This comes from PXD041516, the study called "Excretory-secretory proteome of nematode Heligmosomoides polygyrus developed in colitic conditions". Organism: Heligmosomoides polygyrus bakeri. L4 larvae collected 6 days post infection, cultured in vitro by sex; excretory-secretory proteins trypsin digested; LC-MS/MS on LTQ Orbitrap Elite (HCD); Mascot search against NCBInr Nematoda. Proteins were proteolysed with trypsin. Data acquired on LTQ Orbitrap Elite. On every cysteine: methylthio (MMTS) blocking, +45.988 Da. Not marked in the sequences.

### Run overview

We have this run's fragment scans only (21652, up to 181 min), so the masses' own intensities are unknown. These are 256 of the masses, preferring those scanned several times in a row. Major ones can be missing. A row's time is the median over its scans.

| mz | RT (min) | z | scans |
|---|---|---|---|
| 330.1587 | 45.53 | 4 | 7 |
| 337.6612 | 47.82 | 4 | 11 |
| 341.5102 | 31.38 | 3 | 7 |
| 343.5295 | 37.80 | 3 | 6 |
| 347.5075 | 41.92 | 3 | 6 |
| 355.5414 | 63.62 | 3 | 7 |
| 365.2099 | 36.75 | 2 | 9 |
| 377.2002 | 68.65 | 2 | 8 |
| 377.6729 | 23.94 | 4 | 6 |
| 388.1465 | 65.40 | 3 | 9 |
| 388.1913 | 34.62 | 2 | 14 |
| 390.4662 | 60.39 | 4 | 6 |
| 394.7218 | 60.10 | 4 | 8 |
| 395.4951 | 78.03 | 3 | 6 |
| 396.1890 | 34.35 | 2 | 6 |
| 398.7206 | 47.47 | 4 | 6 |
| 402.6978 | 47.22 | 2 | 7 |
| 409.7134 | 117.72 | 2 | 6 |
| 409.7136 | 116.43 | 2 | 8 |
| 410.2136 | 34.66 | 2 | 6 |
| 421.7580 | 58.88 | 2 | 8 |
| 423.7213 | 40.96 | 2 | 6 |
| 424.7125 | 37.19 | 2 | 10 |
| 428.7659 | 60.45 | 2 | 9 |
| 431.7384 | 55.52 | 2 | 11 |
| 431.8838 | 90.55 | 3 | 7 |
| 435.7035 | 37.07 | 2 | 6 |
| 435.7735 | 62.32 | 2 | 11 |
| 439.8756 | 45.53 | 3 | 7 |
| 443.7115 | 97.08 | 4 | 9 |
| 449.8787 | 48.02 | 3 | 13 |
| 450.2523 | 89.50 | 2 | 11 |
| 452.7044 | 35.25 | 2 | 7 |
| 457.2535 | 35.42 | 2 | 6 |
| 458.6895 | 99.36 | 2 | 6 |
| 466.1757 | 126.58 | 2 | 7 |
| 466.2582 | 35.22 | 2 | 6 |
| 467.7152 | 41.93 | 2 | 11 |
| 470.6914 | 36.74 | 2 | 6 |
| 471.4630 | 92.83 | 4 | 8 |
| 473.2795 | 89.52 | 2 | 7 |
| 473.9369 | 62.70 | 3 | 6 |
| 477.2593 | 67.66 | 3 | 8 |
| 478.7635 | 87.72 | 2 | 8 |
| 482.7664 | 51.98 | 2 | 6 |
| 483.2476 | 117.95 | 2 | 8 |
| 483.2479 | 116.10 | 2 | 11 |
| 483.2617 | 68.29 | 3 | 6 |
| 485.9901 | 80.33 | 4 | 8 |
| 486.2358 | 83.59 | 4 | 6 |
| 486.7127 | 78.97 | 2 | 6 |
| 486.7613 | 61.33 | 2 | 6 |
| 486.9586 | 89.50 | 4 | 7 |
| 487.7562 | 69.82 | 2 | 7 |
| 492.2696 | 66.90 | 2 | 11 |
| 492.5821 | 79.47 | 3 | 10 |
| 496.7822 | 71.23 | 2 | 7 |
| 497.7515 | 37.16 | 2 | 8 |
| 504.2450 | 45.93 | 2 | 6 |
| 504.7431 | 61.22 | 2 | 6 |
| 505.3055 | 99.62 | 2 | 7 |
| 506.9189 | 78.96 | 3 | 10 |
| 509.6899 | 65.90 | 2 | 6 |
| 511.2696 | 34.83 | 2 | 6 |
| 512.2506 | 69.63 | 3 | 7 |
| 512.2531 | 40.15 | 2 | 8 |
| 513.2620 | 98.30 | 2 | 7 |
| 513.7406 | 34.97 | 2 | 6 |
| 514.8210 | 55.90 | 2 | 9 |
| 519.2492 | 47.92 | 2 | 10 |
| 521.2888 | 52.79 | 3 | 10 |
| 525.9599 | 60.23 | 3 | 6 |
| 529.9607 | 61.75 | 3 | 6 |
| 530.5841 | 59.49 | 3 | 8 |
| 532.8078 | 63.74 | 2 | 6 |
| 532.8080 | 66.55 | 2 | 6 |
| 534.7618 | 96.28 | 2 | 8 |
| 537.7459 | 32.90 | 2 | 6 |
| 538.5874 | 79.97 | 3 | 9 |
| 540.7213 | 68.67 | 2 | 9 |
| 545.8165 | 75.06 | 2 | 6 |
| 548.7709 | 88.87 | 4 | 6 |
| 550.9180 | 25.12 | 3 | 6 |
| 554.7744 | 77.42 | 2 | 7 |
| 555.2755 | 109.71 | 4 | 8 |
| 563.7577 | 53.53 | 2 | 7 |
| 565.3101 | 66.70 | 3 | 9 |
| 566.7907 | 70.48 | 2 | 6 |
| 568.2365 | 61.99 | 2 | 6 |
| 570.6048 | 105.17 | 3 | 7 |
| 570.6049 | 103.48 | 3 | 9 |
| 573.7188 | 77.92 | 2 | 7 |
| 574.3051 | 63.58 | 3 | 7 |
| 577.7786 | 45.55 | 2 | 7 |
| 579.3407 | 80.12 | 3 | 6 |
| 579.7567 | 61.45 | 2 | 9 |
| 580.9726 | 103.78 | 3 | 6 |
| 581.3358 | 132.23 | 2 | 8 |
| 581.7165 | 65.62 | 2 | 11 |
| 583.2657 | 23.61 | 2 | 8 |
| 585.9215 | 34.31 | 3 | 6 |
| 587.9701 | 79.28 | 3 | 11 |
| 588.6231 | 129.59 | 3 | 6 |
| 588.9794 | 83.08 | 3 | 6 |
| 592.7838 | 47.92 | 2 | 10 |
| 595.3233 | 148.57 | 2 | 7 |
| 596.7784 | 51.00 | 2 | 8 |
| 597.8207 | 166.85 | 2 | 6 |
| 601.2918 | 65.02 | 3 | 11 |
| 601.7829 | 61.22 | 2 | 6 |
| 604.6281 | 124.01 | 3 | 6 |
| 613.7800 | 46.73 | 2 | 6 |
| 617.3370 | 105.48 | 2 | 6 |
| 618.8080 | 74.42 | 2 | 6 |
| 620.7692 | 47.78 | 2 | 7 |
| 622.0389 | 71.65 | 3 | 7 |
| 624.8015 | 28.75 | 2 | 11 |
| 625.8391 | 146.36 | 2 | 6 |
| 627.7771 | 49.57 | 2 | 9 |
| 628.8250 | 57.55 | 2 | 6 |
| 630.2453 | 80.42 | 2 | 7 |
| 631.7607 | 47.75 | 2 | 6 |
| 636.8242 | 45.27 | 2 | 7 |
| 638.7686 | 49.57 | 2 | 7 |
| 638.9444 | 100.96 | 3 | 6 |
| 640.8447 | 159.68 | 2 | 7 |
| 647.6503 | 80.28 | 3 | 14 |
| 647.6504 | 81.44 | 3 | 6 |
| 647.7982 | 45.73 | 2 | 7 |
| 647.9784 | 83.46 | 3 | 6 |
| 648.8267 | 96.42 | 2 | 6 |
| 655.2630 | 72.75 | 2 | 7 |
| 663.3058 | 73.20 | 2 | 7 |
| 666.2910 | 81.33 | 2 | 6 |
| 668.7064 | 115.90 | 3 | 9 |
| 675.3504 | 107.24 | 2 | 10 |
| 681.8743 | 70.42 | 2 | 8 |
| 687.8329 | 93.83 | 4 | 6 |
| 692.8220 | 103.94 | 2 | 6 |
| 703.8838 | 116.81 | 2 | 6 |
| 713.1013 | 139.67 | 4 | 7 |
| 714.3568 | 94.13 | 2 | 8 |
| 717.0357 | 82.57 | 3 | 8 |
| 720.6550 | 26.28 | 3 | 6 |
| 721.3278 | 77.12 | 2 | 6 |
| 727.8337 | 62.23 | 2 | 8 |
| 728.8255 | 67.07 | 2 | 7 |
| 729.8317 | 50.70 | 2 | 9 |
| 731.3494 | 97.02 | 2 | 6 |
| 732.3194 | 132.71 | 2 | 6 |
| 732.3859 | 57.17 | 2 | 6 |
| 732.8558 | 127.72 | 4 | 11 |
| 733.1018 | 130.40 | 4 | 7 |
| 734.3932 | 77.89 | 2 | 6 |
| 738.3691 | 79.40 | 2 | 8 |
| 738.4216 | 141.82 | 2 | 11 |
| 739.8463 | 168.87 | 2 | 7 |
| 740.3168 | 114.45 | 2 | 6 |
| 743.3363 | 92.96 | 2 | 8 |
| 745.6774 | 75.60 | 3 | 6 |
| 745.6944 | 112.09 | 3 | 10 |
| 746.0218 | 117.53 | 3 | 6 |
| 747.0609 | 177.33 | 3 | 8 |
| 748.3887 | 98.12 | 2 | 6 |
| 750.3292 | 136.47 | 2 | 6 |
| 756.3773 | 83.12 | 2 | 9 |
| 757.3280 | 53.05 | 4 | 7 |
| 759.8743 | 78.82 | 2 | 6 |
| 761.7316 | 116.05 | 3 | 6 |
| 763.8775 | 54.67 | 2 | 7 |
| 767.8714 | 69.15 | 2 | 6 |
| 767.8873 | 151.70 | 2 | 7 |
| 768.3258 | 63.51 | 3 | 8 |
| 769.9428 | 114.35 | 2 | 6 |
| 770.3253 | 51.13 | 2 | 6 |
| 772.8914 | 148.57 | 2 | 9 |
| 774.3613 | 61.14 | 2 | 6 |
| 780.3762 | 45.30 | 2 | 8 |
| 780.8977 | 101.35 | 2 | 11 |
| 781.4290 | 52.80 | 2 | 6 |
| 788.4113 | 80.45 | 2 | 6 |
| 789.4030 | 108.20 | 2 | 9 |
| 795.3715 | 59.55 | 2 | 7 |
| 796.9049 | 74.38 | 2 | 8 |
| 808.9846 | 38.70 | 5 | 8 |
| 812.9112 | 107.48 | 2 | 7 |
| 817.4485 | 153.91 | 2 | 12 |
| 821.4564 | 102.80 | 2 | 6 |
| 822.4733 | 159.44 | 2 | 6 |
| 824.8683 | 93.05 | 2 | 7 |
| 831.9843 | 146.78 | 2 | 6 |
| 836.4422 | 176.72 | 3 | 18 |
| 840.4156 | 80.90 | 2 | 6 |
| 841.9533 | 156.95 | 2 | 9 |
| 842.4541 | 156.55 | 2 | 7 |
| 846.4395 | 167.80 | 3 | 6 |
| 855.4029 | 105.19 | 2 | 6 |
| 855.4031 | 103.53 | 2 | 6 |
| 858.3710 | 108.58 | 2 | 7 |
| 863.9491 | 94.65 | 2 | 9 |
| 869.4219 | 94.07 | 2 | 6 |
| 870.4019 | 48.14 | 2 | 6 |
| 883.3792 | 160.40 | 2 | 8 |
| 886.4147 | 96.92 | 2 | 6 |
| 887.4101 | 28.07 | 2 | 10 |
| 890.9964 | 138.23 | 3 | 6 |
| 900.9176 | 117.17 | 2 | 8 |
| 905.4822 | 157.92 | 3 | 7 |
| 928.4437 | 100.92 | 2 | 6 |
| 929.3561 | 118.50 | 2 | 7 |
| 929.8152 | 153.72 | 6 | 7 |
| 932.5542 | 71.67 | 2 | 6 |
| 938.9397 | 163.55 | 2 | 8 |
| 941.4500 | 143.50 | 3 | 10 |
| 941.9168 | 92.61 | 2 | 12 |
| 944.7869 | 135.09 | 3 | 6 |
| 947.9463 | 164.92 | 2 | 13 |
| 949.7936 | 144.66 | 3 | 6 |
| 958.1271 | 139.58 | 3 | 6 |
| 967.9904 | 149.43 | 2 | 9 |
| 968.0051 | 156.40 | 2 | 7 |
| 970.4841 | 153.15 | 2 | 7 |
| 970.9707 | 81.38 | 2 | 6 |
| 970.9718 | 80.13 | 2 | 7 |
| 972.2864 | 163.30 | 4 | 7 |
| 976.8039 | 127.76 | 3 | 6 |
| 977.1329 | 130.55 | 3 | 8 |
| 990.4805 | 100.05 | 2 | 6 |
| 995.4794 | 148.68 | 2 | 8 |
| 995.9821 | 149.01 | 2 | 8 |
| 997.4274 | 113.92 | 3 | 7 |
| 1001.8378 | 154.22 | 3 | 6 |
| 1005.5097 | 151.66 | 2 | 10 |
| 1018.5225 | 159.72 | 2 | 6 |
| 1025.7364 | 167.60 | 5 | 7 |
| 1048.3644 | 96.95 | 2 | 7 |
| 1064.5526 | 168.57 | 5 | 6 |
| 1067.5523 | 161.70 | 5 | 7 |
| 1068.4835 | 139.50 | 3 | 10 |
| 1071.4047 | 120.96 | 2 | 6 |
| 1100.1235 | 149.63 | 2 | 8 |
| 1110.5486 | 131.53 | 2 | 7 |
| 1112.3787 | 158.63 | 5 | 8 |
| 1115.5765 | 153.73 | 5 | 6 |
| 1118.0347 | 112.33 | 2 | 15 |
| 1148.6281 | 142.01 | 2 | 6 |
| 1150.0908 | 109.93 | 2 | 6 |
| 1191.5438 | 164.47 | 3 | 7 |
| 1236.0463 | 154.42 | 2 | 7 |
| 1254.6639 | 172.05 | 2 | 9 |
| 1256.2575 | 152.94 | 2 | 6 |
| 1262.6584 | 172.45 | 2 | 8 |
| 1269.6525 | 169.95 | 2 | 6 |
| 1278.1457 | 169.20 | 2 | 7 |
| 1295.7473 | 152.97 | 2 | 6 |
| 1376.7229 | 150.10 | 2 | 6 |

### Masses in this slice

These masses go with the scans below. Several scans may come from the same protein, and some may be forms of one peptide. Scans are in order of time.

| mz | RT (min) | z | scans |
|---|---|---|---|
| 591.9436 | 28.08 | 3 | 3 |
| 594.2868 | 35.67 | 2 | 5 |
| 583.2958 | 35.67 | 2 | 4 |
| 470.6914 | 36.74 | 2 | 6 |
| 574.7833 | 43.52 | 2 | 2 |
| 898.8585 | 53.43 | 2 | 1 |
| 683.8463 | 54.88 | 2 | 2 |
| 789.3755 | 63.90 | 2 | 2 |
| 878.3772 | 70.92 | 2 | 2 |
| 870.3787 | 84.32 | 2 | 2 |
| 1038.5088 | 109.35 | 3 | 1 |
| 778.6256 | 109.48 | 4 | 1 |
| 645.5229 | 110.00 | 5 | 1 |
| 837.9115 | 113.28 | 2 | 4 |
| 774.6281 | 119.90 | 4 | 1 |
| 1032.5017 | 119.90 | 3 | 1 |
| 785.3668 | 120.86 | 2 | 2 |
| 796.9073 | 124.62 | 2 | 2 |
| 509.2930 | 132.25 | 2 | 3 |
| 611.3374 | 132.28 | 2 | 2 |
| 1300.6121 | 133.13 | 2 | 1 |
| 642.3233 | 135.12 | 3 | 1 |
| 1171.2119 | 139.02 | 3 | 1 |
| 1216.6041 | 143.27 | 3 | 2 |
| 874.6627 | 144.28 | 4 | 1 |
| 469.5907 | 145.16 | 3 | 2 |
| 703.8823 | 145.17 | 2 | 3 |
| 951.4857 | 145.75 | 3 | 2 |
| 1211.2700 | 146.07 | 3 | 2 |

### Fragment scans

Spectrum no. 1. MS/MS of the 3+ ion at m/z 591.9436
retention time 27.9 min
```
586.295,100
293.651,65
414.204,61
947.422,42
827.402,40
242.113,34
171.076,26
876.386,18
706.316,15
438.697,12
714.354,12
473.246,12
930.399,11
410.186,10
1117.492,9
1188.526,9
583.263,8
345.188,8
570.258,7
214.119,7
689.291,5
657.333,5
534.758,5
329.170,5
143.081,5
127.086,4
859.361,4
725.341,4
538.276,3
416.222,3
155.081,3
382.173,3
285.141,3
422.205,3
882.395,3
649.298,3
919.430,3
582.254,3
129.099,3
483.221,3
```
Assignment: none found

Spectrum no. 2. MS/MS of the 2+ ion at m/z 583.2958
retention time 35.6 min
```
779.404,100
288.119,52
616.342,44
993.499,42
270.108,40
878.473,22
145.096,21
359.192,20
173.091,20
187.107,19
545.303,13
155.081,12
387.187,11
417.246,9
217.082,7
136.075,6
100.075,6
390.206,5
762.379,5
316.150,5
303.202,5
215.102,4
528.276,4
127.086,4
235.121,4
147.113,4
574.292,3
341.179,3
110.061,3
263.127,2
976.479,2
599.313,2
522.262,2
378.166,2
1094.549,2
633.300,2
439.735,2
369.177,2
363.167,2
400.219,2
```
Assignment: ATDVYAQNGVK (prob. 99%)
Fragment ions: y1 147.113, y3 303.202, y4 417.246, y5 545.303, y6 616.342, y7 779.404, y7^2+ 390.206, y8 878.473, y8^2+ 439.735, y9 993.499, y10 1094.549, b2 173.091, b3 288.119, b4 387.187, y4-17 400.219, y5-17 528.276, y6-17 599.313, y7-17 762.379, y9-17 976.479, b2-18 155.081, b3-18 270.108, b4-18 369.177, a2 145.096, a4 359.192, p-18^2+ 574.292, internal-DV-28 187.107, internal-DV 215.102, internal-TD 217.082, internal-TDV 316.150, internal-YAQ 363.167, internal-DVY 378.166, imm Y 136.075

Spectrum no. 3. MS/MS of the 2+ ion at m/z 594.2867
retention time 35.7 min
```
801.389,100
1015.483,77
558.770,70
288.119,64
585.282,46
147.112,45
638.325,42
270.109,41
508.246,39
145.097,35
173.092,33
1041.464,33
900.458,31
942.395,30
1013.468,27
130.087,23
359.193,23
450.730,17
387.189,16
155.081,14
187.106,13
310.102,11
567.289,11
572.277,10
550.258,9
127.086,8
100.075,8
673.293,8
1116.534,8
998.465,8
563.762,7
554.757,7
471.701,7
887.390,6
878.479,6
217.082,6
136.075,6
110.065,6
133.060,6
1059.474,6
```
Assignment: no confident match

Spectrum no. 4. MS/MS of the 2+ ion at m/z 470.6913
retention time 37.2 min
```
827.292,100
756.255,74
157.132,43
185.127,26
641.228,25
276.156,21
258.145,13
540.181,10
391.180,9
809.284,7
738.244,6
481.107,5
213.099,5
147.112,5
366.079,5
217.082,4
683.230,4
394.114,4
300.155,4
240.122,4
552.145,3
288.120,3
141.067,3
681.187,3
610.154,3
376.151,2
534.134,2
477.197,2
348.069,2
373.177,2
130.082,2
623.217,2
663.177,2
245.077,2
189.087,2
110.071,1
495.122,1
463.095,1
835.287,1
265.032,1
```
Assignment: IADTCDEK (prob. 99%)
Fragment ions: y1 147.112, y2 276.156, y3 391.180, y4 540.181, y5 641.228, y6 756.255, y7 827.292, b2 185.127, b3 300.155, y2-18 258.145, y3-18 373.177, y5-18 623.217, y6-18 738.244, y7-18 809.284, a2 157.132, internal-DT-28 189.087, internal-DT 217.082, internal-DE 245.077, internal-CD 265.032, internal-ADT 288.120, internal-DTC-18 348.069, internal-DTC 366.079, internal-DTCD 481.107, internal-TCDE 495.122

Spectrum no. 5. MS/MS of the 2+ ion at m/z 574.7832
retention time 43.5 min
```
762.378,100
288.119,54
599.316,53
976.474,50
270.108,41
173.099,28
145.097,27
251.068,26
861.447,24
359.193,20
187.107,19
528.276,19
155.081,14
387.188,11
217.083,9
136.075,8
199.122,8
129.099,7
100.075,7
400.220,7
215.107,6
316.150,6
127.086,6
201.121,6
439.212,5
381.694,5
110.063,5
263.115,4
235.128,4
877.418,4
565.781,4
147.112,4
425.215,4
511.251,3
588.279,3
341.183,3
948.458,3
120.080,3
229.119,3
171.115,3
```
Relative to scan 2, this peptide measures about 17.03 Da lighter. Shared peaks include scan 2's b3, b4 and y1. Moved by the same mass, divided by the ion's charge: that scan's y4 to 400.220, y5 to 528.276, y6 to 599.316, y7 to 762.378, y7^2+ to 381.694.
Assignment: ATDVYAQN[Ammonia-loss]GVK (prob. 65%); or ATDVYAQ[Ammonia-loss]NGVK (prob. 5%)
Fragment ions (top candidate): y1 147.112, y4 400.220, y5 528.276, y6 599.316, y7 762.378, y7^2+ 381.694, y8 861.447, y9 976.474, b3 288.119, b4 387.188, y5-17 511.251, b2-18 155.081, b3-18 270.108, a2 145.097, a4 359.193, p-18^2+ 565.781, internal-TD 217.083, internal-TDV 316.150, imm Y 136.075

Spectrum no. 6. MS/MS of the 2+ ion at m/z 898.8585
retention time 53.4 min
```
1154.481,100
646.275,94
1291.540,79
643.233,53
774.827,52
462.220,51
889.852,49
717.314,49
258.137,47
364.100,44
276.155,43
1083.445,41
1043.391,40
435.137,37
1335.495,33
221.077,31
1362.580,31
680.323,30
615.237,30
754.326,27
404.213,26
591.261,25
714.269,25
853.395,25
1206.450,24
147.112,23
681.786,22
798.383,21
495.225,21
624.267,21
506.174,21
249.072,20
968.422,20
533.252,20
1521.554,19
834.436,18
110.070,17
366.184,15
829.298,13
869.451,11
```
Assignment: CVDAAHADDVYEGEEK (prob. 99%)
Fragment ions: y1 147.112, y2 276.155, y4 462.220, y5 591.261, y6 754.326, y7 853.395, y8 968.422, y9 1083.445, y10 1154.481, y11 1291.540, y11^2+ 646.275, y12 1362.580, y13^2+ 717.314, y14^2+ 774.827, b2 249.072, b3 364.100, b4 435.137, b5 506.174, b6 643.233, b7 714.269, b8 829.298, b10 1043.391, b11 1206.450, b12 1335.495, b14 1521.554, a2 221.077, a6 615.237, p-18^2+ 889.852, imm H 110.070

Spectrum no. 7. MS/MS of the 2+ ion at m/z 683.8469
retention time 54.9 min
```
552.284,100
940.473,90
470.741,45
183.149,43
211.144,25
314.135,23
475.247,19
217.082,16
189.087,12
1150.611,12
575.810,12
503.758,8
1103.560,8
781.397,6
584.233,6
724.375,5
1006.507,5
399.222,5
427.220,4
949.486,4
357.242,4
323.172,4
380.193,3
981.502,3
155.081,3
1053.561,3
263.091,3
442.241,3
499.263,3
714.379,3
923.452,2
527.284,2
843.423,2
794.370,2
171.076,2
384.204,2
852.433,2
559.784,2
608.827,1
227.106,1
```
Assignment: SEPIPENNEPLK (prob. 90%)
Fragment ions: y6 714.379, y7 843.423, y8 940.473, y8^2+ 470.741, y9 1053.561, y9^2+ 527.284, y10 1150.611, y10^2+ 575.810, b2 217.082, b3 314.135, b4 427.220, y8-17 923.452, a2 189.087, a4 399.222, internal-PI-28 183.149, internal-PI 211.144, internal-PENNE 584.233

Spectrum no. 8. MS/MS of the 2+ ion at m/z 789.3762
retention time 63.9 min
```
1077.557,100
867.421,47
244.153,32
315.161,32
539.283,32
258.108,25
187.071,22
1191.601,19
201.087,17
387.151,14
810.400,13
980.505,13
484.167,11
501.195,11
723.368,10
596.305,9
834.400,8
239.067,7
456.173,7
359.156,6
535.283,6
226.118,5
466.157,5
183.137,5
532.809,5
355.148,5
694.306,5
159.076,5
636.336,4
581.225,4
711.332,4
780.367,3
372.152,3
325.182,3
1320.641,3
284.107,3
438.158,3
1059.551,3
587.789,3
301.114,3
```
Assignment: GEAENPLGSSTGYAPK (prob. 99%)
Fragment ions: y5 535.283, y6 636.336, y7 723.368, y8 810.400, y9 867.421, y10 980.505, y11 1077.557, y11^2+ 539.283, y12 1191.601, y12^2+ 596.305, y13 1320.641, b2 187.071, b3 258.108, b4 387.151, b5 501.195, b7 711.332, y11-18 1059.551, y12-17^2+ 587.789, b5-17 484.167, b6-17 581.225, b7-17 694.306, a2 159.076, a4 359.156, p-18^2+ 780.367, internal-EA 201.087

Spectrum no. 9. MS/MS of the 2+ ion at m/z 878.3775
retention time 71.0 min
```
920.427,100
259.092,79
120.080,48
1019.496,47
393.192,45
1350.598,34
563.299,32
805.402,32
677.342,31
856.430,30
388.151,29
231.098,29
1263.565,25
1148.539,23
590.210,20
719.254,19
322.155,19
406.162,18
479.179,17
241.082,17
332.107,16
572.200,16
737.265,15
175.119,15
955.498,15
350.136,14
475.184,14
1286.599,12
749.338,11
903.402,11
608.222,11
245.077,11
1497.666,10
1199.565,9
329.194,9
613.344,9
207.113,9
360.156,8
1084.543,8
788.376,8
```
Assignment: EEFSDEVDQNGLAM[Oxidation]R (prob. 99%)
Fragment ions: y1 175.119, y2 322.155, y3 393.192, y5 563.299, y6 677.342, y7 805.402, y8 920.427, y9 1019.496, y10 1148.539, y11 1263.565, y12 1350.598, y13 1497.666, y13^2+ 749.338, b2 259.092, b3 406.162, b5 608.222, b6 737.265, y3-64 329.194, y6-64 613.344, y7-17 788.376, y8-64 856.430, y8-17 903.402, y9-64 955.498, y10-64 1084.543, y11-64 1199.565, y12-64 1286.599, b2-18 241.082, b3-18 388.151, b4-18 475.184, b5-18 590.210, b6-18 719.254, a2 231.098, internal-DE 245.077, internal-SDE 332.107, internal-FSD 350.136, internal-EFSD 479.179, imm F 120.080

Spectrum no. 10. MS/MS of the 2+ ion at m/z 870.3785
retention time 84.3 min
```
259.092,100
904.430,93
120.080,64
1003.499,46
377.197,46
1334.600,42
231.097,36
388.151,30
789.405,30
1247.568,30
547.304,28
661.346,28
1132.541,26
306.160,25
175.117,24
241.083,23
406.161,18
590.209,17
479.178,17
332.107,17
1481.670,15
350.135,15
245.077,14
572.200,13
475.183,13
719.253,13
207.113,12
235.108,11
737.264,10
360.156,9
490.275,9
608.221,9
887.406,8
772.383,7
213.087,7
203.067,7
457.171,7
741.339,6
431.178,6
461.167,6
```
Against scan 9, this peptide measures about 16.00 Da lighter. Recurring here: scan 9's b2, b3, b5, b6 and y1. Moved by the same mass: scan 9's y2 to 306.160, y3 to 377.197, y5 to 547.304, y6 to 661.346, y7 to 789.405.
Assignment: EEFSDEVDQNGLAMR (prob. 99%)
Fragment ions: y1 175.117, y2 306.160, y3 377.197, y4 490.275, y5 547.304, y6 661.346, y7 789.405, y8 904.430, y9 1003.499, y10 1132.541, y11 1247.568, y12 1334.600, y13 1481.670, y13^2+ 741.339, b2 259.092, b3 406.161, b5 608.221, b6 737.264, y7-17 772.383, y8-17 887.406, b2-18 241.083, b3-18 388.151, b4-18 475.183, b5-18 590.209, b6-18 719.253, a2 231.097, internal-SD 203.067, internal-FS-28 207.113, internal-FS 235.108, internal-DE 245.077, internal-SDE 332.107, internal-FSD 350.135, internal-SDEV 431.178, internal-EFSD 479.178, imm F 120.080

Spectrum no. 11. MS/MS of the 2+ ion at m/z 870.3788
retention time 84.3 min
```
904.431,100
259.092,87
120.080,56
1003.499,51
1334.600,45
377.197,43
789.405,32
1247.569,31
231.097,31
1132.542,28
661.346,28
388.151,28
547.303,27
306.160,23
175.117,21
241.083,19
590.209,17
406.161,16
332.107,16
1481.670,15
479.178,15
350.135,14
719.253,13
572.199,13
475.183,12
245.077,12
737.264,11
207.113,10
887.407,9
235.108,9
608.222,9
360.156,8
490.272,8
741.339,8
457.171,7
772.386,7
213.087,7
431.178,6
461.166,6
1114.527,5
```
The same precursor as scan 10 and at about the same time. The peaks in common include scan 10's y7, y8, y9, y10, y11, y12, y13 and y13^2+.
Assignment: EEFSDEVDQNGLAMR (prob. 99%)
Fragment ions: y1 175.117, y2 306.160, y3 377.197, y5 547.303, y6 661.346, y7 789.405, y8 904.431, y9 1003.499, y10 1132.542, y11 1247.569, y12 1334.600, y13 1481.670, y13^2+ 741.339, b2 259.092, b3 406.161, b5 608.222, b6 737.264, y8-17 887.407, y10-18 1114.527, b2-18 241.083, b3-18 388.151, b4-18 475.183, b5-18 590.209, b6-18 719.253, a2 231.097, internal-FS-28 207.113, internal-FS 235.108, internal-DE 245.077, internal-SDE 332.107, internal-FSD 350.135, internal-SDEV 431.178, internal-EFSD 479.178, imm F 120.080

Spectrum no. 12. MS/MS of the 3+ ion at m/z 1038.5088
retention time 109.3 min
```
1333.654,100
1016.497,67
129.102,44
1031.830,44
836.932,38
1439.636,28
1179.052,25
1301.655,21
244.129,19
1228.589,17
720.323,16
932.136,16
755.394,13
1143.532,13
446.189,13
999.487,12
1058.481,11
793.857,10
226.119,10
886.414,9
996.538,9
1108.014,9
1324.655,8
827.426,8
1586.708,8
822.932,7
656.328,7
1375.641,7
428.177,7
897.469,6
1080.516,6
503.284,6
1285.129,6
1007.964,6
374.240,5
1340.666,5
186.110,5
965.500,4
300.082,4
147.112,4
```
Assignment: DSDKPIVAAVTNEGKFPM[Oxidation]DDEFSVENLK isolated at M+2 (prob. 70%); or DSDKPIVAAVTNEGKFP[Oxidation]MDDEFSVENLK isolated at M+2 (prob. 20%)
Fragment ions (top candidate): y1 147.112, y3 374.240, y4 503.284, y8 965.500, y9 1080.516, y12 1439.636, y12^2+ 720.323, y13 1586.708, y13^2+ 793.857, y15^2+ 886.414, y17^2+ 1007.964, y18^2+ 1058.481, y19^2+ 1108.014, y20^2+ 1143.532, y21^2+ 1179.052, y22^2+ 1228.589, y23^2+ 1285.129, y24^2+ 1333.654, y25^3+ 932.136, y27^3+ 999.487, b4 446.189, b6 656.328, b7 755.394, b9 897.469, b10 996.538, b13 1340.666, b16^2+ 836.932, b19^2+ 1016.497, y1-18 129.102, y12-64 1375.641, y24-64^2+ 1301.655, y24-18^2+ 1324.655, b3-18 300.082, b4-18 428.177, p-18^3+ 1031.830, internal-DK 244.129

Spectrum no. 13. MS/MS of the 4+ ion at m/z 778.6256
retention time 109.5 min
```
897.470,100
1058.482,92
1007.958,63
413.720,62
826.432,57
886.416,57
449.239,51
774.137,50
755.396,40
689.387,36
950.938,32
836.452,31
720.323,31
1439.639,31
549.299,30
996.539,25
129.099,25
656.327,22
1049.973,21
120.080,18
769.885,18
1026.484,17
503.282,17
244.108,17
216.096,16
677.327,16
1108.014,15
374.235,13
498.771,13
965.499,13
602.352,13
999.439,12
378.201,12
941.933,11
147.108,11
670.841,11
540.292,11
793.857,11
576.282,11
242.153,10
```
Assignment: DSDKPIVAAVTNEGKFPM[Oxidation]DDEFSVENLK (prob. 99%)
Fragment ions: y4 503.282, y5 602.352, y6 689.387, y7 836.452, y8 965.499, y12 1439.639, y12^2+ 720.323, y13^2+ 793.857, y15^2+ 886.416, y16^2+ 950.938, y17^2+ 1007.958, y18^2+ 1058.482, y19^2+ 1108.014, b6 656.327, b7 755.396, b7^2+ 378.201, b8 826.432, b8^2+ 413.720, b9 897.470, b9^2+ 449.239, b10 996.539, b10^2+ 498.771, b11^2+ 549.299, b13^2+ 670.841, y16-18^2+ 941.933, y17-17^2+ 999.439, y18-64^2+ 1026.484, y18-17^2+ 1049.973, b11-18^2+ 540.292, internal-TN 216.096, imm F 120.080

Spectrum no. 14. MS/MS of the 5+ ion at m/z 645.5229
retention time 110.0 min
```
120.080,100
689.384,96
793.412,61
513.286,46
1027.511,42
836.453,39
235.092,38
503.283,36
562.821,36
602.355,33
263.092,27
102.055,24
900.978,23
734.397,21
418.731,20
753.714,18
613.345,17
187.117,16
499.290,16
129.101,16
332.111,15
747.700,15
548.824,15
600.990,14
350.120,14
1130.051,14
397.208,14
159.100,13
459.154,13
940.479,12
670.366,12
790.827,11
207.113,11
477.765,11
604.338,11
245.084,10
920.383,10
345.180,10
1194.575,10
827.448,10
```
Compared with scan 13, this peptide measures about 112.10 Da heavier. The peaks in common include scan 13's y4, y5, y6 and y7.
Assignment: KDSDKPIVAAVTNEGKFPMDDEFSVENLK (prob. 90%)
Fragment ions: y4 503.283, y5 602.355, y6 689.384, y7 836.453, y7^2+ 418.731, b9^2+ 477.765, b10^2+ 513.286, b11^2+ 562.821, b12^2+ 613.345, b13^2+ 670.366, b16^2+ 827.448, b17^2+ 900.978, b17^3+ 600.990, b21^2+ 1130.051, b22^2+ 1194.575, y1-18 129.101, b12-18^2+ 604.338, internal-PMDD 459.154, imm E 102.055, imm F 120.080

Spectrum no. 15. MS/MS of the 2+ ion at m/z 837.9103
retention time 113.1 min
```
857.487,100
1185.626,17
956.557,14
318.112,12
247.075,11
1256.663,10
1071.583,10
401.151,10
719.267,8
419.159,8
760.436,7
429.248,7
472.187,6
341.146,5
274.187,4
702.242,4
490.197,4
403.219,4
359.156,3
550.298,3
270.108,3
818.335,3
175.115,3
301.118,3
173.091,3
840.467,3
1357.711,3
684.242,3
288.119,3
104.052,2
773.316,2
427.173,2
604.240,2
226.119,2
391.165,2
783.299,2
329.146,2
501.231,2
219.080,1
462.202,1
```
Assignment: MDATANDVPPLFEVR (prob. 99%)
Fragment ions: y2 274.187, y4 550.298, y6 760.436, y7 857.487, y7^2+ 429.248, y8 956.557, y9 1071.583, y10 1185.626, y11 1256.663, y12 1357.711, b2 247.075, b3 318.112, b4 419.159, b5 490.197, b6 604.240, b7 719.267, b8 818.335, y7-17 840.467, b4-18 401.151, b5-18 472.187, b7-17 702.242, a2 219.080, a4 391.165, a5 462.202, internal-AT 173.091, internal-DAT-18 270.108, internal-DAT 288.119, internal-NDV 329.146, internal-DATA 359.156, imm M 104.052

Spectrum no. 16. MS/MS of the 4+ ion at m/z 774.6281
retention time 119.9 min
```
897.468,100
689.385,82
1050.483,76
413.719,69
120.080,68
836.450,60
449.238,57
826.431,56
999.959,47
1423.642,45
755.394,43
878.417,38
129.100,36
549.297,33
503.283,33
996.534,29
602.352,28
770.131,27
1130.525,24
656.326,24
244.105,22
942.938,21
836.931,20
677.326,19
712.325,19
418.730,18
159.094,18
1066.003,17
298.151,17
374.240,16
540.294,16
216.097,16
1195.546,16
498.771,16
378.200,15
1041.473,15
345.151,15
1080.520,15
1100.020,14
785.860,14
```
Compared with scan 13, this peptide measures about 15.99 Da lighter. Recurring here: scan 13's b9^2+, b10, b10^2+, b11^2+, y4, y5, y6 and y7. Shifted by that mass, divided by the ion's charge: scan 13's y12 to 1423.642, y12^2+ to 712.325, y13^2+ to 785.860, y15^2+ to 878.417, y16^2+ to 942.938.
Assignment: DSDKPIVAAVTNEGKFPMDDEFSVENLK (prob. 99%)
Fragment ions: y3 374.240, y4 503.283, y5 602.352, y6 689.385, y7 836.450, y7^2+ 418.730, y9 1080.520, y10 1195.546, y12 1423.642, y12^2+ 712.325, y13^2+ 785.860, y15^2+ 878.417, y16^2+ 942.938, y17^2+ 999.959, y18^2+ 1050.483, y19^2+ 1100.020, b6 656.326, b7 755.394, b7^2+ 378.200, b8 826.431, b8^2+ 413.719, b9 897.468, b9^2+ 449.238, b10 996.534, b10^2+ 498.771, b11^2+ 549.297, b16^2+ 836.931, b20^2+ 1066.003, b21^2+ 1130.525, y18-18^2+ 1041.473, b11-18^2+ 540.294, p-18^4+ 770.131, internal-TN 216.097, imm F 120.080

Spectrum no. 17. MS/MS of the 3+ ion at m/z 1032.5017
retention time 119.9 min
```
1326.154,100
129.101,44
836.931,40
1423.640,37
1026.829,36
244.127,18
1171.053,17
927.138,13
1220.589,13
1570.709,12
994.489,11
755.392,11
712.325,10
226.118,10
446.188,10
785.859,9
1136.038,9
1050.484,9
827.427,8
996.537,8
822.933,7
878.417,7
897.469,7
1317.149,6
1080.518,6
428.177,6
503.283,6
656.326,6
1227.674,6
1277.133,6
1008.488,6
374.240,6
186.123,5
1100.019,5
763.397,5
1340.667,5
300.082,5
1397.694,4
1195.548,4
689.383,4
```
Same neutral mass as scan 16, at another charge and at about the same time. Recurring here: scan 16's y9, y10, y12, y12^2+, y13^2+, y15^2+, y18^2+ and y19^2+.
Assignment: DSDKPIVAAVTNEGKFPMDDEFSVENLK (prob. 99%)
Fragment ions: y3 374.240, y4 503.283, y6 689.383, y9 1080.518, y10 1195.548, y12 1423.640, y12^2+ 712.325, y13 1570.709, y13^2+ 785.859, y15^2+ 878.417, y18^2+ 1050.484, y19^2+ 1100.019, y21^2+ 1171.053, y22^2+ 1220.589, y23^2+ 1277.133, b4 446.188, b6 656.326, b7 755.392, b9 897.469, b10 996.537, b13 1340.667, b14 1397.694, b15^2+ 763.397, b16^2+ 836.931, b19^2+ 1008.488, y1-18 129.101, y24-17^2+ 1317.149, b3-18 300.082, b4-18 428.177, p-17^3+ 1026.829, internal-GK 186.123

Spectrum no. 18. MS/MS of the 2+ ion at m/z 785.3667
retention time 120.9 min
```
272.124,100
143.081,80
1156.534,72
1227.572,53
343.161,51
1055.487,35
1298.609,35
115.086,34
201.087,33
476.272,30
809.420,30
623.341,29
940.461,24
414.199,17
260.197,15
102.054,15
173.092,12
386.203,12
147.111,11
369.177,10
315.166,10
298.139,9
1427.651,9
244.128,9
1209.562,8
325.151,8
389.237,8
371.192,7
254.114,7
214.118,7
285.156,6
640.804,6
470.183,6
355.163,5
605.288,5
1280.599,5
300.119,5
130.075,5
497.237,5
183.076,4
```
Assignment: AAEAATDMWFSELK (prob. 99%)
Fragment ions: y1 147.111, y2 260.197, y3 389.237, y4 476.272, y5 623.341, y6 809.420, y7 940.461, y8 1055.487, y9 1156.534, y10 1227.572, y11 1298.609, y12 1427.651, b2 143.081, b3 272.124, b4 343.161, b5 414.199, y10-18 1209.562, y10-18^2+ 605.288, y11-18 1280.599, y11-18^2+ 640.804, b3-18 254.114, b4-18 325.151, b6-18 497.237, a2 115.086, a3 244.128, a4 315.166, a5 386.203, internal-AT 173.092, internal-AE-18 183.076, internal-AE 201.087, imm E 102.054

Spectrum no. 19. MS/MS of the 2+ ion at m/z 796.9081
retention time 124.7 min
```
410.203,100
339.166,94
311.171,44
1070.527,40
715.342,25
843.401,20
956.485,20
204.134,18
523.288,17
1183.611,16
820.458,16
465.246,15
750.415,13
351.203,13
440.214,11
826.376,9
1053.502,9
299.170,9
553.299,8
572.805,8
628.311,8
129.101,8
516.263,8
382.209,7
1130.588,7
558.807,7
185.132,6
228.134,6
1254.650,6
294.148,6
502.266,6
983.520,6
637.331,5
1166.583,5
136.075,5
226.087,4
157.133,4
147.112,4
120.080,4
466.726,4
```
Assignment: [Gln->pyro-Glu]-QNIALNLQSYNFGK (prob. 99%)
Fragment ions: y1 147.112, y2 204.134, y3 351.203, y4 465.246, y5 628.311, y6 715.342, y7 843.401, y8 956.485, y9 1070.527, y10 1183.611, y11 1254.650, b3 339.166, b4 410.203, b5 523.288, b6 637.331, b7 750.415, y1-18 129.101, y7-17 826.376, y9-17 1053.502, y10-17 1166.583, a3 311.171, a4 382.209, internal-NI 228.134, internal-NIA 299.170, imm F 120.080, imm Y 136.075

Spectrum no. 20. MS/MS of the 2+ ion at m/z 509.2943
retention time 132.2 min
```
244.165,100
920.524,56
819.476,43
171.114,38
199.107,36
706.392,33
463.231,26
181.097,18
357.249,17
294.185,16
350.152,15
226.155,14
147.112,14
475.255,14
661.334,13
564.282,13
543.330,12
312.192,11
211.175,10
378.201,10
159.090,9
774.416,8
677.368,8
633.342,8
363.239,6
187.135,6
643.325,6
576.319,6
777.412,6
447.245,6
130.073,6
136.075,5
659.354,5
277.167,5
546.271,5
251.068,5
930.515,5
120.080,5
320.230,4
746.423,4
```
Assignment: PTIYWLPK (prob. 99%)
Fragment ions: y1 147.112, y2 244.165, y3 357.249, y4 543.330, y5 706.392, y6 819.476, y7 920.524, b2 199.107, b3 312.192, b4 475.255, b5 661.334, b6 774.416, y2-18 226.155, b2-18 181.097, b3-18 294.185, b5-18 643.325, a2 171.114, a5 633.342, a6 746.423, internal-YW 350.152, internal-TIY 378.201, internal-IYW 463.231, internal-TIYW 564.282, internal-IYWL 576.319, imm Y 136.075, imm W 159.090

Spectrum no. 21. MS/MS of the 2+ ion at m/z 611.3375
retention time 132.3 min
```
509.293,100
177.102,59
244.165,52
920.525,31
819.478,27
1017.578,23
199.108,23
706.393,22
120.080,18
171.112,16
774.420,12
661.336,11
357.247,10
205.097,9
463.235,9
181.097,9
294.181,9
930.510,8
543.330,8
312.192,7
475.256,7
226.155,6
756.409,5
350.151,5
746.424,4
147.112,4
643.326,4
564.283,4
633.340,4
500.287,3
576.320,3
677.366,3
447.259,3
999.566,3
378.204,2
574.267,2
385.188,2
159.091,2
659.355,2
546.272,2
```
Against scan 20, the neutral mass is about 204.09 Da heavier. Shared peaks include scan 20's y1, y2, y3, y4, y5, y6 and y7.
Assignment: GFPTIYWLPK (prob. 99%)
Fragment ions: y1 147.112, y2 244.165, y3 357.247, y4 543.330, y5 706.393, y6 819.478, y7 920.525, y8 1017.578, y8^2+ 509.293, b2 205.097, y2-18 226.155, y8-18 999.566, y8-18^2+ 500.287, b4-18 385.188, b6-18 661.336, a2 177.102, internal-PT-28 171.112, internal-PT-18 181.097, internal-PT 199.108, internal-PTI-18 294.181, internal-PTI 312.192, internal-YW 350.151, internal-TIY 378.204, internal-IYW 463.235, internal-PTIY 475.256, internal-TIYW 564.283, internal-IYWL 576.320, internal-PTIYWL 774.420, imm F 120.080, imm W 159.091

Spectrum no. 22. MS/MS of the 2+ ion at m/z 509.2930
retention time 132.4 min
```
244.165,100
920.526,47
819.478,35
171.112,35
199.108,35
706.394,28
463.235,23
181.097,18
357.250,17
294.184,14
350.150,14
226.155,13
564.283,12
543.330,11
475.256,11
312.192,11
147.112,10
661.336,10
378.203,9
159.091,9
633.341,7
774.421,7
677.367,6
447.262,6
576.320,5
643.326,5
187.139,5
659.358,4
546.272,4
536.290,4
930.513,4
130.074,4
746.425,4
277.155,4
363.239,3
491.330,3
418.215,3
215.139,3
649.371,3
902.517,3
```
Same precursor as scan 20 and at about the same time. Shared peaks include that scan's b6, y1, y2, y3, y4, y5, y6 and y7.
Assignment: PTIYWLPK (prob. 99%)
Fragment ions: y1 147.112, y2 244.165, y3 357.250, y4 543.330, y5 706.394, y6 819.478, y7 920.526, b2 199.108, b3 312.192, b4 475.256, b5 661.336, b6 774.421, y2-18 226.155, y7-18 902.517, b2-18 181.097, b3-18 294.184, b5-18 643.326, a2 171.112, a4 447.262, a5 633.341, a6 746.425, internal-TI 215.139, internal-IY 277.155, internal-YW 350.150, internal-TIY 378.203, internal-IYW 463.235, internal-TIYW 564.283, internal-IYWL 576.320, imm W 159.091

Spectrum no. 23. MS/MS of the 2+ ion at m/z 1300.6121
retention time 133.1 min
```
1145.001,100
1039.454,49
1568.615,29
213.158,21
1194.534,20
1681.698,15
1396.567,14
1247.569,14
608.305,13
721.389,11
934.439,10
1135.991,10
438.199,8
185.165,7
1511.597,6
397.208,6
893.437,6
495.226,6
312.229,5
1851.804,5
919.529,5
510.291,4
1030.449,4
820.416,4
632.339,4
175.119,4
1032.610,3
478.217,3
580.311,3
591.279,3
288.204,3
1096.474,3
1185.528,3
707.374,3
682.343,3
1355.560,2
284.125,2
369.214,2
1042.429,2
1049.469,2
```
Assignment: VIVPNPEGIIGDCPTDNGMTNEIR (prob. 99%)
Fragment ions: y1 175.119, y2 288.204, y5 632.339, y8 934.439, y9 1049.469, y11 1247.569, y12 1396.567, y13 1511.597, y14 1568.615, y15 1681.698, y17 1851.804, y19^2+ 1039.454, y20^2+ 1096.474, y21^2+ 1145.001, y22^2+ 1194.534, b2 213.158, b3 312.229, b9 919.529, b10 1032.610, y19-18^2+ 1030.449, y21-18^2+ 1135.991, y22-18^2+ 1185.528, a2 185.165, internal-PEG 284.125, internal-PEGI 397.208, internal-PNPE 438.199, internal-PEGII 510.291, internal-PNPEGI 608.305

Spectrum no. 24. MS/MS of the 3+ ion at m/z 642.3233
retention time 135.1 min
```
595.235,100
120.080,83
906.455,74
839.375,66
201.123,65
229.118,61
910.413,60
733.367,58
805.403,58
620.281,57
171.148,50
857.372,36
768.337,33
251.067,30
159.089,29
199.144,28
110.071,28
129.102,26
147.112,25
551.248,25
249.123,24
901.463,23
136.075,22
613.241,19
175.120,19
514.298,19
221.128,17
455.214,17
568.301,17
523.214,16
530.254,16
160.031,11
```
Assignment: no confident match

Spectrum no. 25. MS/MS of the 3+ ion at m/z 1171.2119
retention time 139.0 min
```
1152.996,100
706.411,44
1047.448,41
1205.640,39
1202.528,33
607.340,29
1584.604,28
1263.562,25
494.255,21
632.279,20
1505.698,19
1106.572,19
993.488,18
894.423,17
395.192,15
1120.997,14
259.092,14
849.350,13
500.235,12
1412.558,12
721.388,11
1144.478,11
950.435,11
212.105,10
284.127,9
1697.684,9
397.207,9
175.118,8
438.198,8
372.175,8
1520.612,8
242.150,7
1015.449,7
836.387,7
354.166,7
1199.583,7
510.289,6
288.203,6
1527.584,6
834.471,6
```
Assignment: EEIQPPAEVIVPNPEGIIGDCPTDNGM[Oxidation]TNEIR isolated at M+2 (prob. 99%)
Fragment ions: y1 175.118, y2 288.203, y7 836.387, y8 950.435, y11 1263.562, y11^2+ 632.279, y12 1412.558, y13 1527.584, y14 1584.604, y15 1697.684, y15^2+ 849.350, y19^2+ 1047.448, y21^2+ 1152.996, y22^2+ 1202.528, y28^2+ 1505.698, b2 259.092, b3 372.175, b4 500.235, b8 894.423, b9 993.488, b10 1106.572, b11 1205.640, y14-64 1520.612, y19-64^2+ 1015.449, y21-64^2+ 1120.997, y21-17^2+ 1144.478, b3-18 354.166, internal-PN 212.105, internal-IQ 242.150, internal-PPAE 395.192, internal-PAEV 397.207, internal-PNPE 438.198, internal-PAEVI 510.289, internal-PPAEVI 607.340

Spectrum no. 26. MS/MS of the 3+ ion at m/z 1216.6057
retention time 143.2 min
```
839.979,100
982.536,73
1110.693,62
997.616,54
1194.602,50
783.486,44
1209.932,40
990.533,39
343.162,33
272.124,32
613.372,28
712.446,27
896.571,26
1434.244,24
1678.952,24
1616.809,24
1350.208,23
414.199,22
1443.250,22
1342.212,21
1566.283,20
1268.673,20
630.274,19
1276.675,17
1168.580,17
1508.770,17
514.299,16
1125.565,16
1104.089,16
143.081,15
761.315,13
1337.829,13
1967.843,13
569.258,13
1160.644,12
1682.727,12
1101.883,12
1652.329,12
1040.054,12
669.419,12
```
Assignment: AAEAATDMW[Oxidation]FSELKDPGMPEDNILTLAVVNRPK isolated at M+2 (prob. 98%)
Fragment ions: y5 613.372, y6 712.446, y7 783.486, y8 896.571, y9 997.616, y10 1110.693, y12 1337.829, y12^2+ 669.419, y15 1678.952, y15^2+ 839.979, y18^2+ 982.536, y19^2+ 1040.054, y20^2+ 1104.089, y21^2+ 1160.644, y23^2+ 1268.673, y24^2+ 1342.212, y25^2+ 1443.250, y26^2+ 1508.770, y27^2+ 1566.283, y28^2+ 1616.809, y29^2+ 1652.329, y30^3+ 1125.565, y31^3+ 1168.580, b2 143.081, b3 272.124, b4 343.162, b5 414.199, b7 630.274, b8 761.315, b15 1682.727, b18 1967.843, y25-18^2+ 1434.244, p-18^3+ 1209.932, internal-PEDNI 569.258

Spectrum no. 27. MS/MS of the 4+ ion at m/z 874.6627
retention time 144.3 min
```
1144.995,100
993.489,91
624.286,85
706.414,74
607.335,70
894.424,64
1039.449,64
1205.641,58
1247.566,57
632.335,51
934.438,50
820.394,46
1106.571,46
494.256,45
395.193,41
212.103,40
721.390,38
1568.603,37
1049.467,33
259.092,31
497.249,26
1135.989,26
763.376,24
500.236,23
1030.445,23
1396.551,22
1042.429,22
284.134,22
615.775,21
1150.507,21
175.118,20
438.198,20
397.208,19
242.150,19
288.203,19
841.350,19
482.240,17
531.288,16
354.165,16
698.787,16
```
Assignment: EEIQPPAEVIVPNPEGIIGDCPTDNGMTNEIR isolated at M+2 (prob. 98%)
Fragment ions: y1 175.118, y2 288.203, y4 531.288, y5 632.335, y6 763.376, y7 820.394, y8 934.438, y9 1049.467, y10 1150.507, y11 1247.566, y11^2+ 624.286, y12 1396.551, y12^2+ 698.787, y14 1568.603, y15^2+ 841.350, y19^2+ 1039.449, y21^2+ 1144.995, b2 259.092, b4 500.236, b8 894.424, b9 993.489, b10 1106.571, b11 1205.641, y11-17^2+ 615.775, y19-18^2+ 1030.445, y21-18^2+ 1135.989, b3-18 354.165, internal-PN 212.103, internal-IQ 242.150, internal-PPAE 395.193, internal-PAEV 397.208, internal-PNPE 438.198, internal-PPAEV 494.256

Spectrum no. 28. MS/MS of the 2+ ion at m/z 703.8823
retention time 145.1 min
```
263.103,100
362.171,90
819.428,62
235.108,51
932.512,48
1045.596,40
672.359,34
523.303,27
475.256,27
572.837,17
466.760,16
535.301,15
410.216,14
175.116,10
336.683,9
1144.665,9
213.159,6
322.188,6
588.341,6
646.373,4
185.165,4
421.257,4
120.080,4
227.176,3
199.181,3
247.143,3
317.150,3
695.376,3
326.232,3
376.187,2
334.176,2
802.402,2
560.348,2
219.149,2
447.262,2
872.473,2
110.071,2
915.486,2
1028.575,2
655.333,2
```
Assignment: DFVLLFHNVFR (prob. 99%)
Fragment ions: y2 322.188, y3 421.257, y4 535.301, y5 672.359, y5^2+ 336.683, y6 819.428, y6^2+ 410.216, y7 932.512, y7^2+ 466.760, y8 1045.596, y8^2+ 523.303, y9 1144.665, y9^2+ 572.837, y10^2+ 646.373, b2 263.103, b3 362.171, b4 475.256, b5 588.341, b7 872.473, y5-17 655.333, y6-17 802.402, y7-17 915.486, y8-17 1028.575, a2 235.108, a3 334.176, a4 447.262, a5 560.348, p-17^2+ 695.376, internal-VL-28 185.165, internal-LL-28 199.181, internal-VL 213.159, internal-FV-28 219.149, internal-LL 227.176, internal-FV 247.143, imm H 110.071, imm F 120.080

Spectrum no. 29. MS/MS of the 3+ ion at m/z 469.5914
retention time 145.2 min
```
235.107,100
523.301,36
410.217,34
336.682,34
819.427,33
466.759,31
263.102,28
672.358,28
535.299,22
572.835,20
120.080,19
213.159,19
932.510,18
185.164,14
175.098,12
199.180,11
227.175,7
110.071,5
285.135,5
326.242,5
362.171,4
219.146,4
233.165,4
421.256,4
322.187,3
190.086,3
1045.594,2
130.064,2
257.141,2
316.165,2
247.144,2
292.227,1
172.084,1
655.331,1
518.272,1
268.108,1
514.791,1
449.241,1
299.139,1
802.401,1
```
Same neutral mass as scan 28, in a different charge state and at about the same time. Shared peaks include scan 28's y5^2+, y6, y6^2+, y7, y7^2+, y8, y8^2+ and y9^2+.
Assignment: DFVLLFHNVFR (prob. 99%)
Fragment ions: y2 322.187, y3 421.256, y4 535.299, y5 672.358, y5^2+ 336.682, y6 819.427, y6^2+ 410.217, y7 932.510, y7^2+ 466.759, y8 1045.594, y8^2+ 523.301, y9^2+ 572.835, b2 263.102, b3 362.171, y4-17 518.272, y5-17 655.331, y6-17 802.401, y8-17^2+ 514.791, a2 235.107, internal-VL-28 185.164, internal-LL-28 199.180, internal-VL 213.159, internal-LL 227.175, internal-FV 247.144, internal-FH-28 257.141, internal-FH 285.135, internal-VLL 326.242, imm H 110.071, imm F 120.080

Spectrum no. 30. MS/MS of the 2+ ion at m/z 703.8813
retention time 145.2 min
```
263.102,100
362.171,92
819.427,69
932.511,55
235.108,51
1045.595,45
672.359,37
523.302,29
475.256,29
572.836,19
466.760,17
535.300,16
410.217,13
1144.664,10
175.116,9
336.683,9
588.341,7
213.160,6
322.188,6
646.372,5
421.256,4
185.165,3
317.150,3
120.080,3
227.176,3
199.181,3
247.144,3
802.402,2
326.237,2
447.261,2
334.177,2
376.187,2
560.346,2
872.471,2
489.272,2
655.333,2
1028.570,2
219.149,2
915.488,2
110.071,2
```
Same precursor as scan 28 and at about the same time. Recurring here: that scan's y6^2+, y7, y7^2+, y8, y8^2+, y9, y9^2+ and y10^2+.
Assignment: DFVLLFHNVFR (prob. 99%)
Fragment ions: y2 322.188, y3 421.256, y4 535.300, y5 672.359, y5^2+ 336.683, y6 819.427, y6^2+ 410.217, y7 932.511, y7^2+ 466.760, y8 1045.595, y8^2+ 523.302, y9 1144.664, y9^2+ 572.836, y10^2+ 646.372, b2 263.102, b3 362.171, b4 475.256, b5 588.341, b7 872.471, y5-17 655.333, y6-17 802.402, y7-17 915.488, y8-17 1028.570, a2 235.108, a3 334.177, a4 447.261, a5 560.346, internal-VL-28 185.165, internal-LL-28 199.181, internal-VL 213.160, internal-FV-28 219.149, internal-LL 227.176, internal-FV 247.144, imm H 110.071, imm F 120.080

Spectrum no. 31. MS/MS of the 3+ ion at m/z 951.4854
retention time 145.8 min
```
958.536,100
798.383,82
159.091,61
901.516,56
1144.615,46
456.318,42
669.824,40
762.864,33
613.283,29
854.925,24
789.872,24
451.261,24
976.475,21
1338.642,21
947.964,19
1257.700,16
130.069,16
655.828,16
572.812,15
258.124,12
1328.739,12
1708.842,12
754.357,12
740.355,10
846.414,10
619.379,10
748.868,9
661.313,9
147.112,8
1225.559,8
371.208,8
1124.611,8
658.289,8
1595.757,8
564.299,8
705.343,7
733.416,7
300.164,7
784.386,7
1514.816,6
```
Assignment: SNNADRPGLGENIWALWGPANYPLVK (prob. 90%)
Fragment ions: y1 147.112, y4 456.318, y5 619.379, y8 901.516, y8^2+ 451.261, y9 958.536, y10 1144.615, y10^2+ 572.812, y11 1257.700, y12 1328.739, y13 1514.816, b6 658.289, b12 1225.559, b12^2+ 613.283, b13 1338.642, b13^2+ 669.824, b14^2+ 762.864, b15 1595.757, b15^2+ 798.383, b16 1708.842, b16^2+ 854.925, b17^2+ 947.964, b18^2+ 976.475, y10-17^2+ 564.299, b13-17^2+ 661.313, b14-17^2+ 754.357, b15-17^2+ 789.872, b16-17^2+ 846.414, internal-WA 258.124, internal-IWA 371.208, imm W 159.091

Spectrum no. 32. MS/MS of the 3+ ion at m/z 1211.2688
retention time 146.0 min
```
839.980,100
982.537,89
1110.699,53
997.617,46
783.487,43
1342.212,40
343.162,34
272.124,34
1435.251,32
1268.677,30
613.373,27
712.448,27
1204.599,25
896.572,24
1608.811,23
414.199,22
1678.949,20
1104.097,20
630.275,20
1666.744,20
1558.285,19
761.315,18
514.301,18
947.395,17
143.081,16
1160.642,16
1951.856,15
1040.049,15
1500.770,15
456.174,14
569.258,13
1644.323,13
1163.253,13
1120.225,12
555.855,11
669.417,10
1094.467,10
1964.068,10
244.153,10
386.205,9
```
Assignment: AAEAATDMWFSELKDPGMPEDNILTLAVVNRPK isolated at M+2 (prob. 99%)
Fragment ions: y5 613.373, y6 712.448, y7 783.487, y8 896.572, y9 997.617, y10 1110.699, y10^2+ 555.855, y12^2+ 669.417, y15 1678.949, y15^2+ 839.980, y18 1964.068, y18^2+ 982.537, y19^2+ 1040.049, y20^2+ 1104.097, y21^2+ 1160.642, y23^2+ 1268.677, y24^2+ 1342.212, y25^2+ 1435.251, y26^2+ 1500.770, y27^2+ 1558.285, y28^2+ 1608.811, y29^2+ 1644.323, y31^3+ 1163.253, b2 143.081, b3 272.124, b4 343.162, b5 414.199, b7 630.275, b8 761.315, b9 947.395, b10 1094.467, b15 1666.744, b18 1951.856, a5 386.205, p-18^3+ 1204.599, internal-PEDN 456.174, internal-PEDNI 569.258

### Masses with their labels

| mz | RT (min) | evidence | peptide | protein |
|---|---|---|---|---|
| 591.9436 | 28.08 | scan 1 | unlabelled | - |
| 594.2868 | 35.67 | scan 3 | unlabelled | - |
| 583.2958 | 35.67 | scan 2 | ATDVYAQNGVK | Venom allergen/ancylostoma secreted protein-like 3 isoform 1 (G4XWX0) |
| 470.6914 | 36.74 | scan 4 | IADTCDEK | Venom allergen/ancylostoma secreted protein-like 3 isoform 1 (G4XWX0) |
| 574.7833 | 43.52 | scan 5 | ATDVYAQN[Ammonia-loss]GVK (uncertain) | Venom allergen/ancylostoma secreted protein-like 3 isoform 1 (G4XWX0), if the peptide is right |
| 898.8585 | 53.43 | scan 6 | CVDAAHADDVYEGEEK | Venom allergen/ancylostoma secreted protein-like 3 isoform 1 (G4XWX0) |
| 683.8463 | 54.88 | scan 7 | SEPIPENNEPLK | protein disulfide-isomerase (A0A183G8Y5) |
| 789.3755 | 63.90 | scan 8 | GEAENPLGSSTGYAPK | Venom allergen/ancylostoma secreted protein-like 3 isoform 1 (G4XWX0) |
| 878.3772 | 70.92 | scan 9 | EEFSDEVDQNGLAM[Oxidation]R | protein disulfide-isomerase (A0A183G8Y5) |
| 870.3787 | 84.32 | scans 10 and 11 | EEFSDEVDQNGLAMR | protein disulfide-isomerase (A0A183G8Y5) |
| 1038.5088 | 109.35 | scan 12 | DSDKPIVAAVTNEGKFPM[Oxidation]DDEFSVENLK isolated at M+2 (site uncertain) | protein disulfide-isomerase (A0A183G8Y5) |
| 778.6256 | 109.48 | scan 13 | DSDKPIVAAVTNEGKFPM[Oxidation]DDEFSVENLK | protein disulfide-isomerase (A0A183G8Y5) |
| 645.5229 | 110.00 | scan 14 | KDSDKPIVAAVTNEGKFPMDDEFSVENLK | protein disulfide-isomerase (A0A183G8Y5) |
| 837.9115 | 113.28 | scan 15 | MDATANDVPPLFEVR | protein disulfide-isomerase (A0A183G8Y5) |
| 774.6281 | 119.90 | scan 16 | DSDKPIVAAVTNEGKFPMDDEFSVENLK | protein disulfide-isomerase (A0A183G8Y5) |
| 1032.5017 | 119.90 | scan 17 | DSDKPIVAAVTNEGKFPMDDEFSVENLK | protein disulfide-isomerase (A0A183G8Y5) |
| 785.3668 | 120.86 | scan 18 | AAEAATDMWFSELK | Venom allergen/ancylostoma secreted protein-like 3 isoform 1 (G4XWX0) |
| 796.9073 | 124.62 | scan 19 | [Gln->pyro-Glu]-QNIALNLQSYNFGK | Venom allergen/ancylostoma secreted protein-like 3 isoform 1 (G4XWX0) |
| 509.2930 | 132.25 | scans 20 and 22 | PTIYWLPK | protein disulfide-isomerase (A0A183G8Y5) |
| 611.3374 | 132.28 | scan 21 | GFPTIYWLPK | protein disulfide-isomerase (A0A183G8Y5) |
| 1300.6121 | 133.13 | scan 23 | VIVPNPEGIIGDCPTDNGMTNEIR | Venom allergen/ancylostoma secreted protein-like 3 isoform 1 (G4XWX0) |
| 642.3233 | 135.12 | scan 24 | unlabelled | - |
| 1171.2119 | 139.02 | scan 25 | EEIQPPAEVIVPNPEGIIGDCPTDNGM[Oxidation]TNEIR isolated at M+2 | Venom allergen/ancylostoma secreted protein-like 3 isoform 1 (G4XWX0) |
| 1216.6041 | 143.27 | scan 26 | AAEAATDMW[Oxidation]FSELKDPGMPEDNILTLAVVNRPK isolated at M+2 | Venom allergen/ancylostoma secreted protein-like 3 isoform 1 (G4XWX0) |
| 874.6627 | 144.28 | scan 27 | EEIQPPAEVIVPNPEGIIGDCPTDNGMTNEIR isolated at M+2 | Venom allergen/ancylostoma secreted protein-like 3 isoform 1 (G4XWX0) |
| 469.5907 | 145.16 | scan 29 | DFVLLFHNVFR | Venom allergen/ancylostoma secreted protein-like 3 isoform 1 (G4XWX0) |
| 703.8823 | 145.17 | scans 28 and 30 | DFVLLFHNVFR | Venom allergen/ancylostoma secreted protein-like 3 isoform 1 (G4XWX0) |
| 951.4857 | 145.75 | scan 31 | SNNADRPGLGENIWALWGPANYPLVK | Venom allergen/ancylostoma secreted protein-like 3 isoform 1 (G4XWX0) |
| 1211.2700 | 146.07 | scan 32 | AAEAATDMWFSELKDPGMPEDNILTLAVVNRPK isolated at M+2 | Venom allergen/ancylostoma secreted protein-like 3 isoform 1 (G4XWX0) |

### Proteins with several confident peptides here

- Scans 2, 4, 6, 8, 18, 19, 23, 25, 26, 27, 28, 29, 30, 31 and 32: 11 peptides of Venom allergen/ancylostoma secreted protein-like 3 isoform 1 (G4XWX0). These scans cover residues 37-61, 86-104, 214-261, 278-293 and 322-380 of its 469 residues. Scan 5 may belong here too.
- Scans 7, 9, 10, 11, 12, 13, 14, 15, 16, 17, 20, 21 and 22: 7 peptides of protein disulfide-isomerase (HPBE_LOCUS18372, A0A183G8Y5). These scans cover residues 249-292, 309-320 and 364-388 of its 432 residues.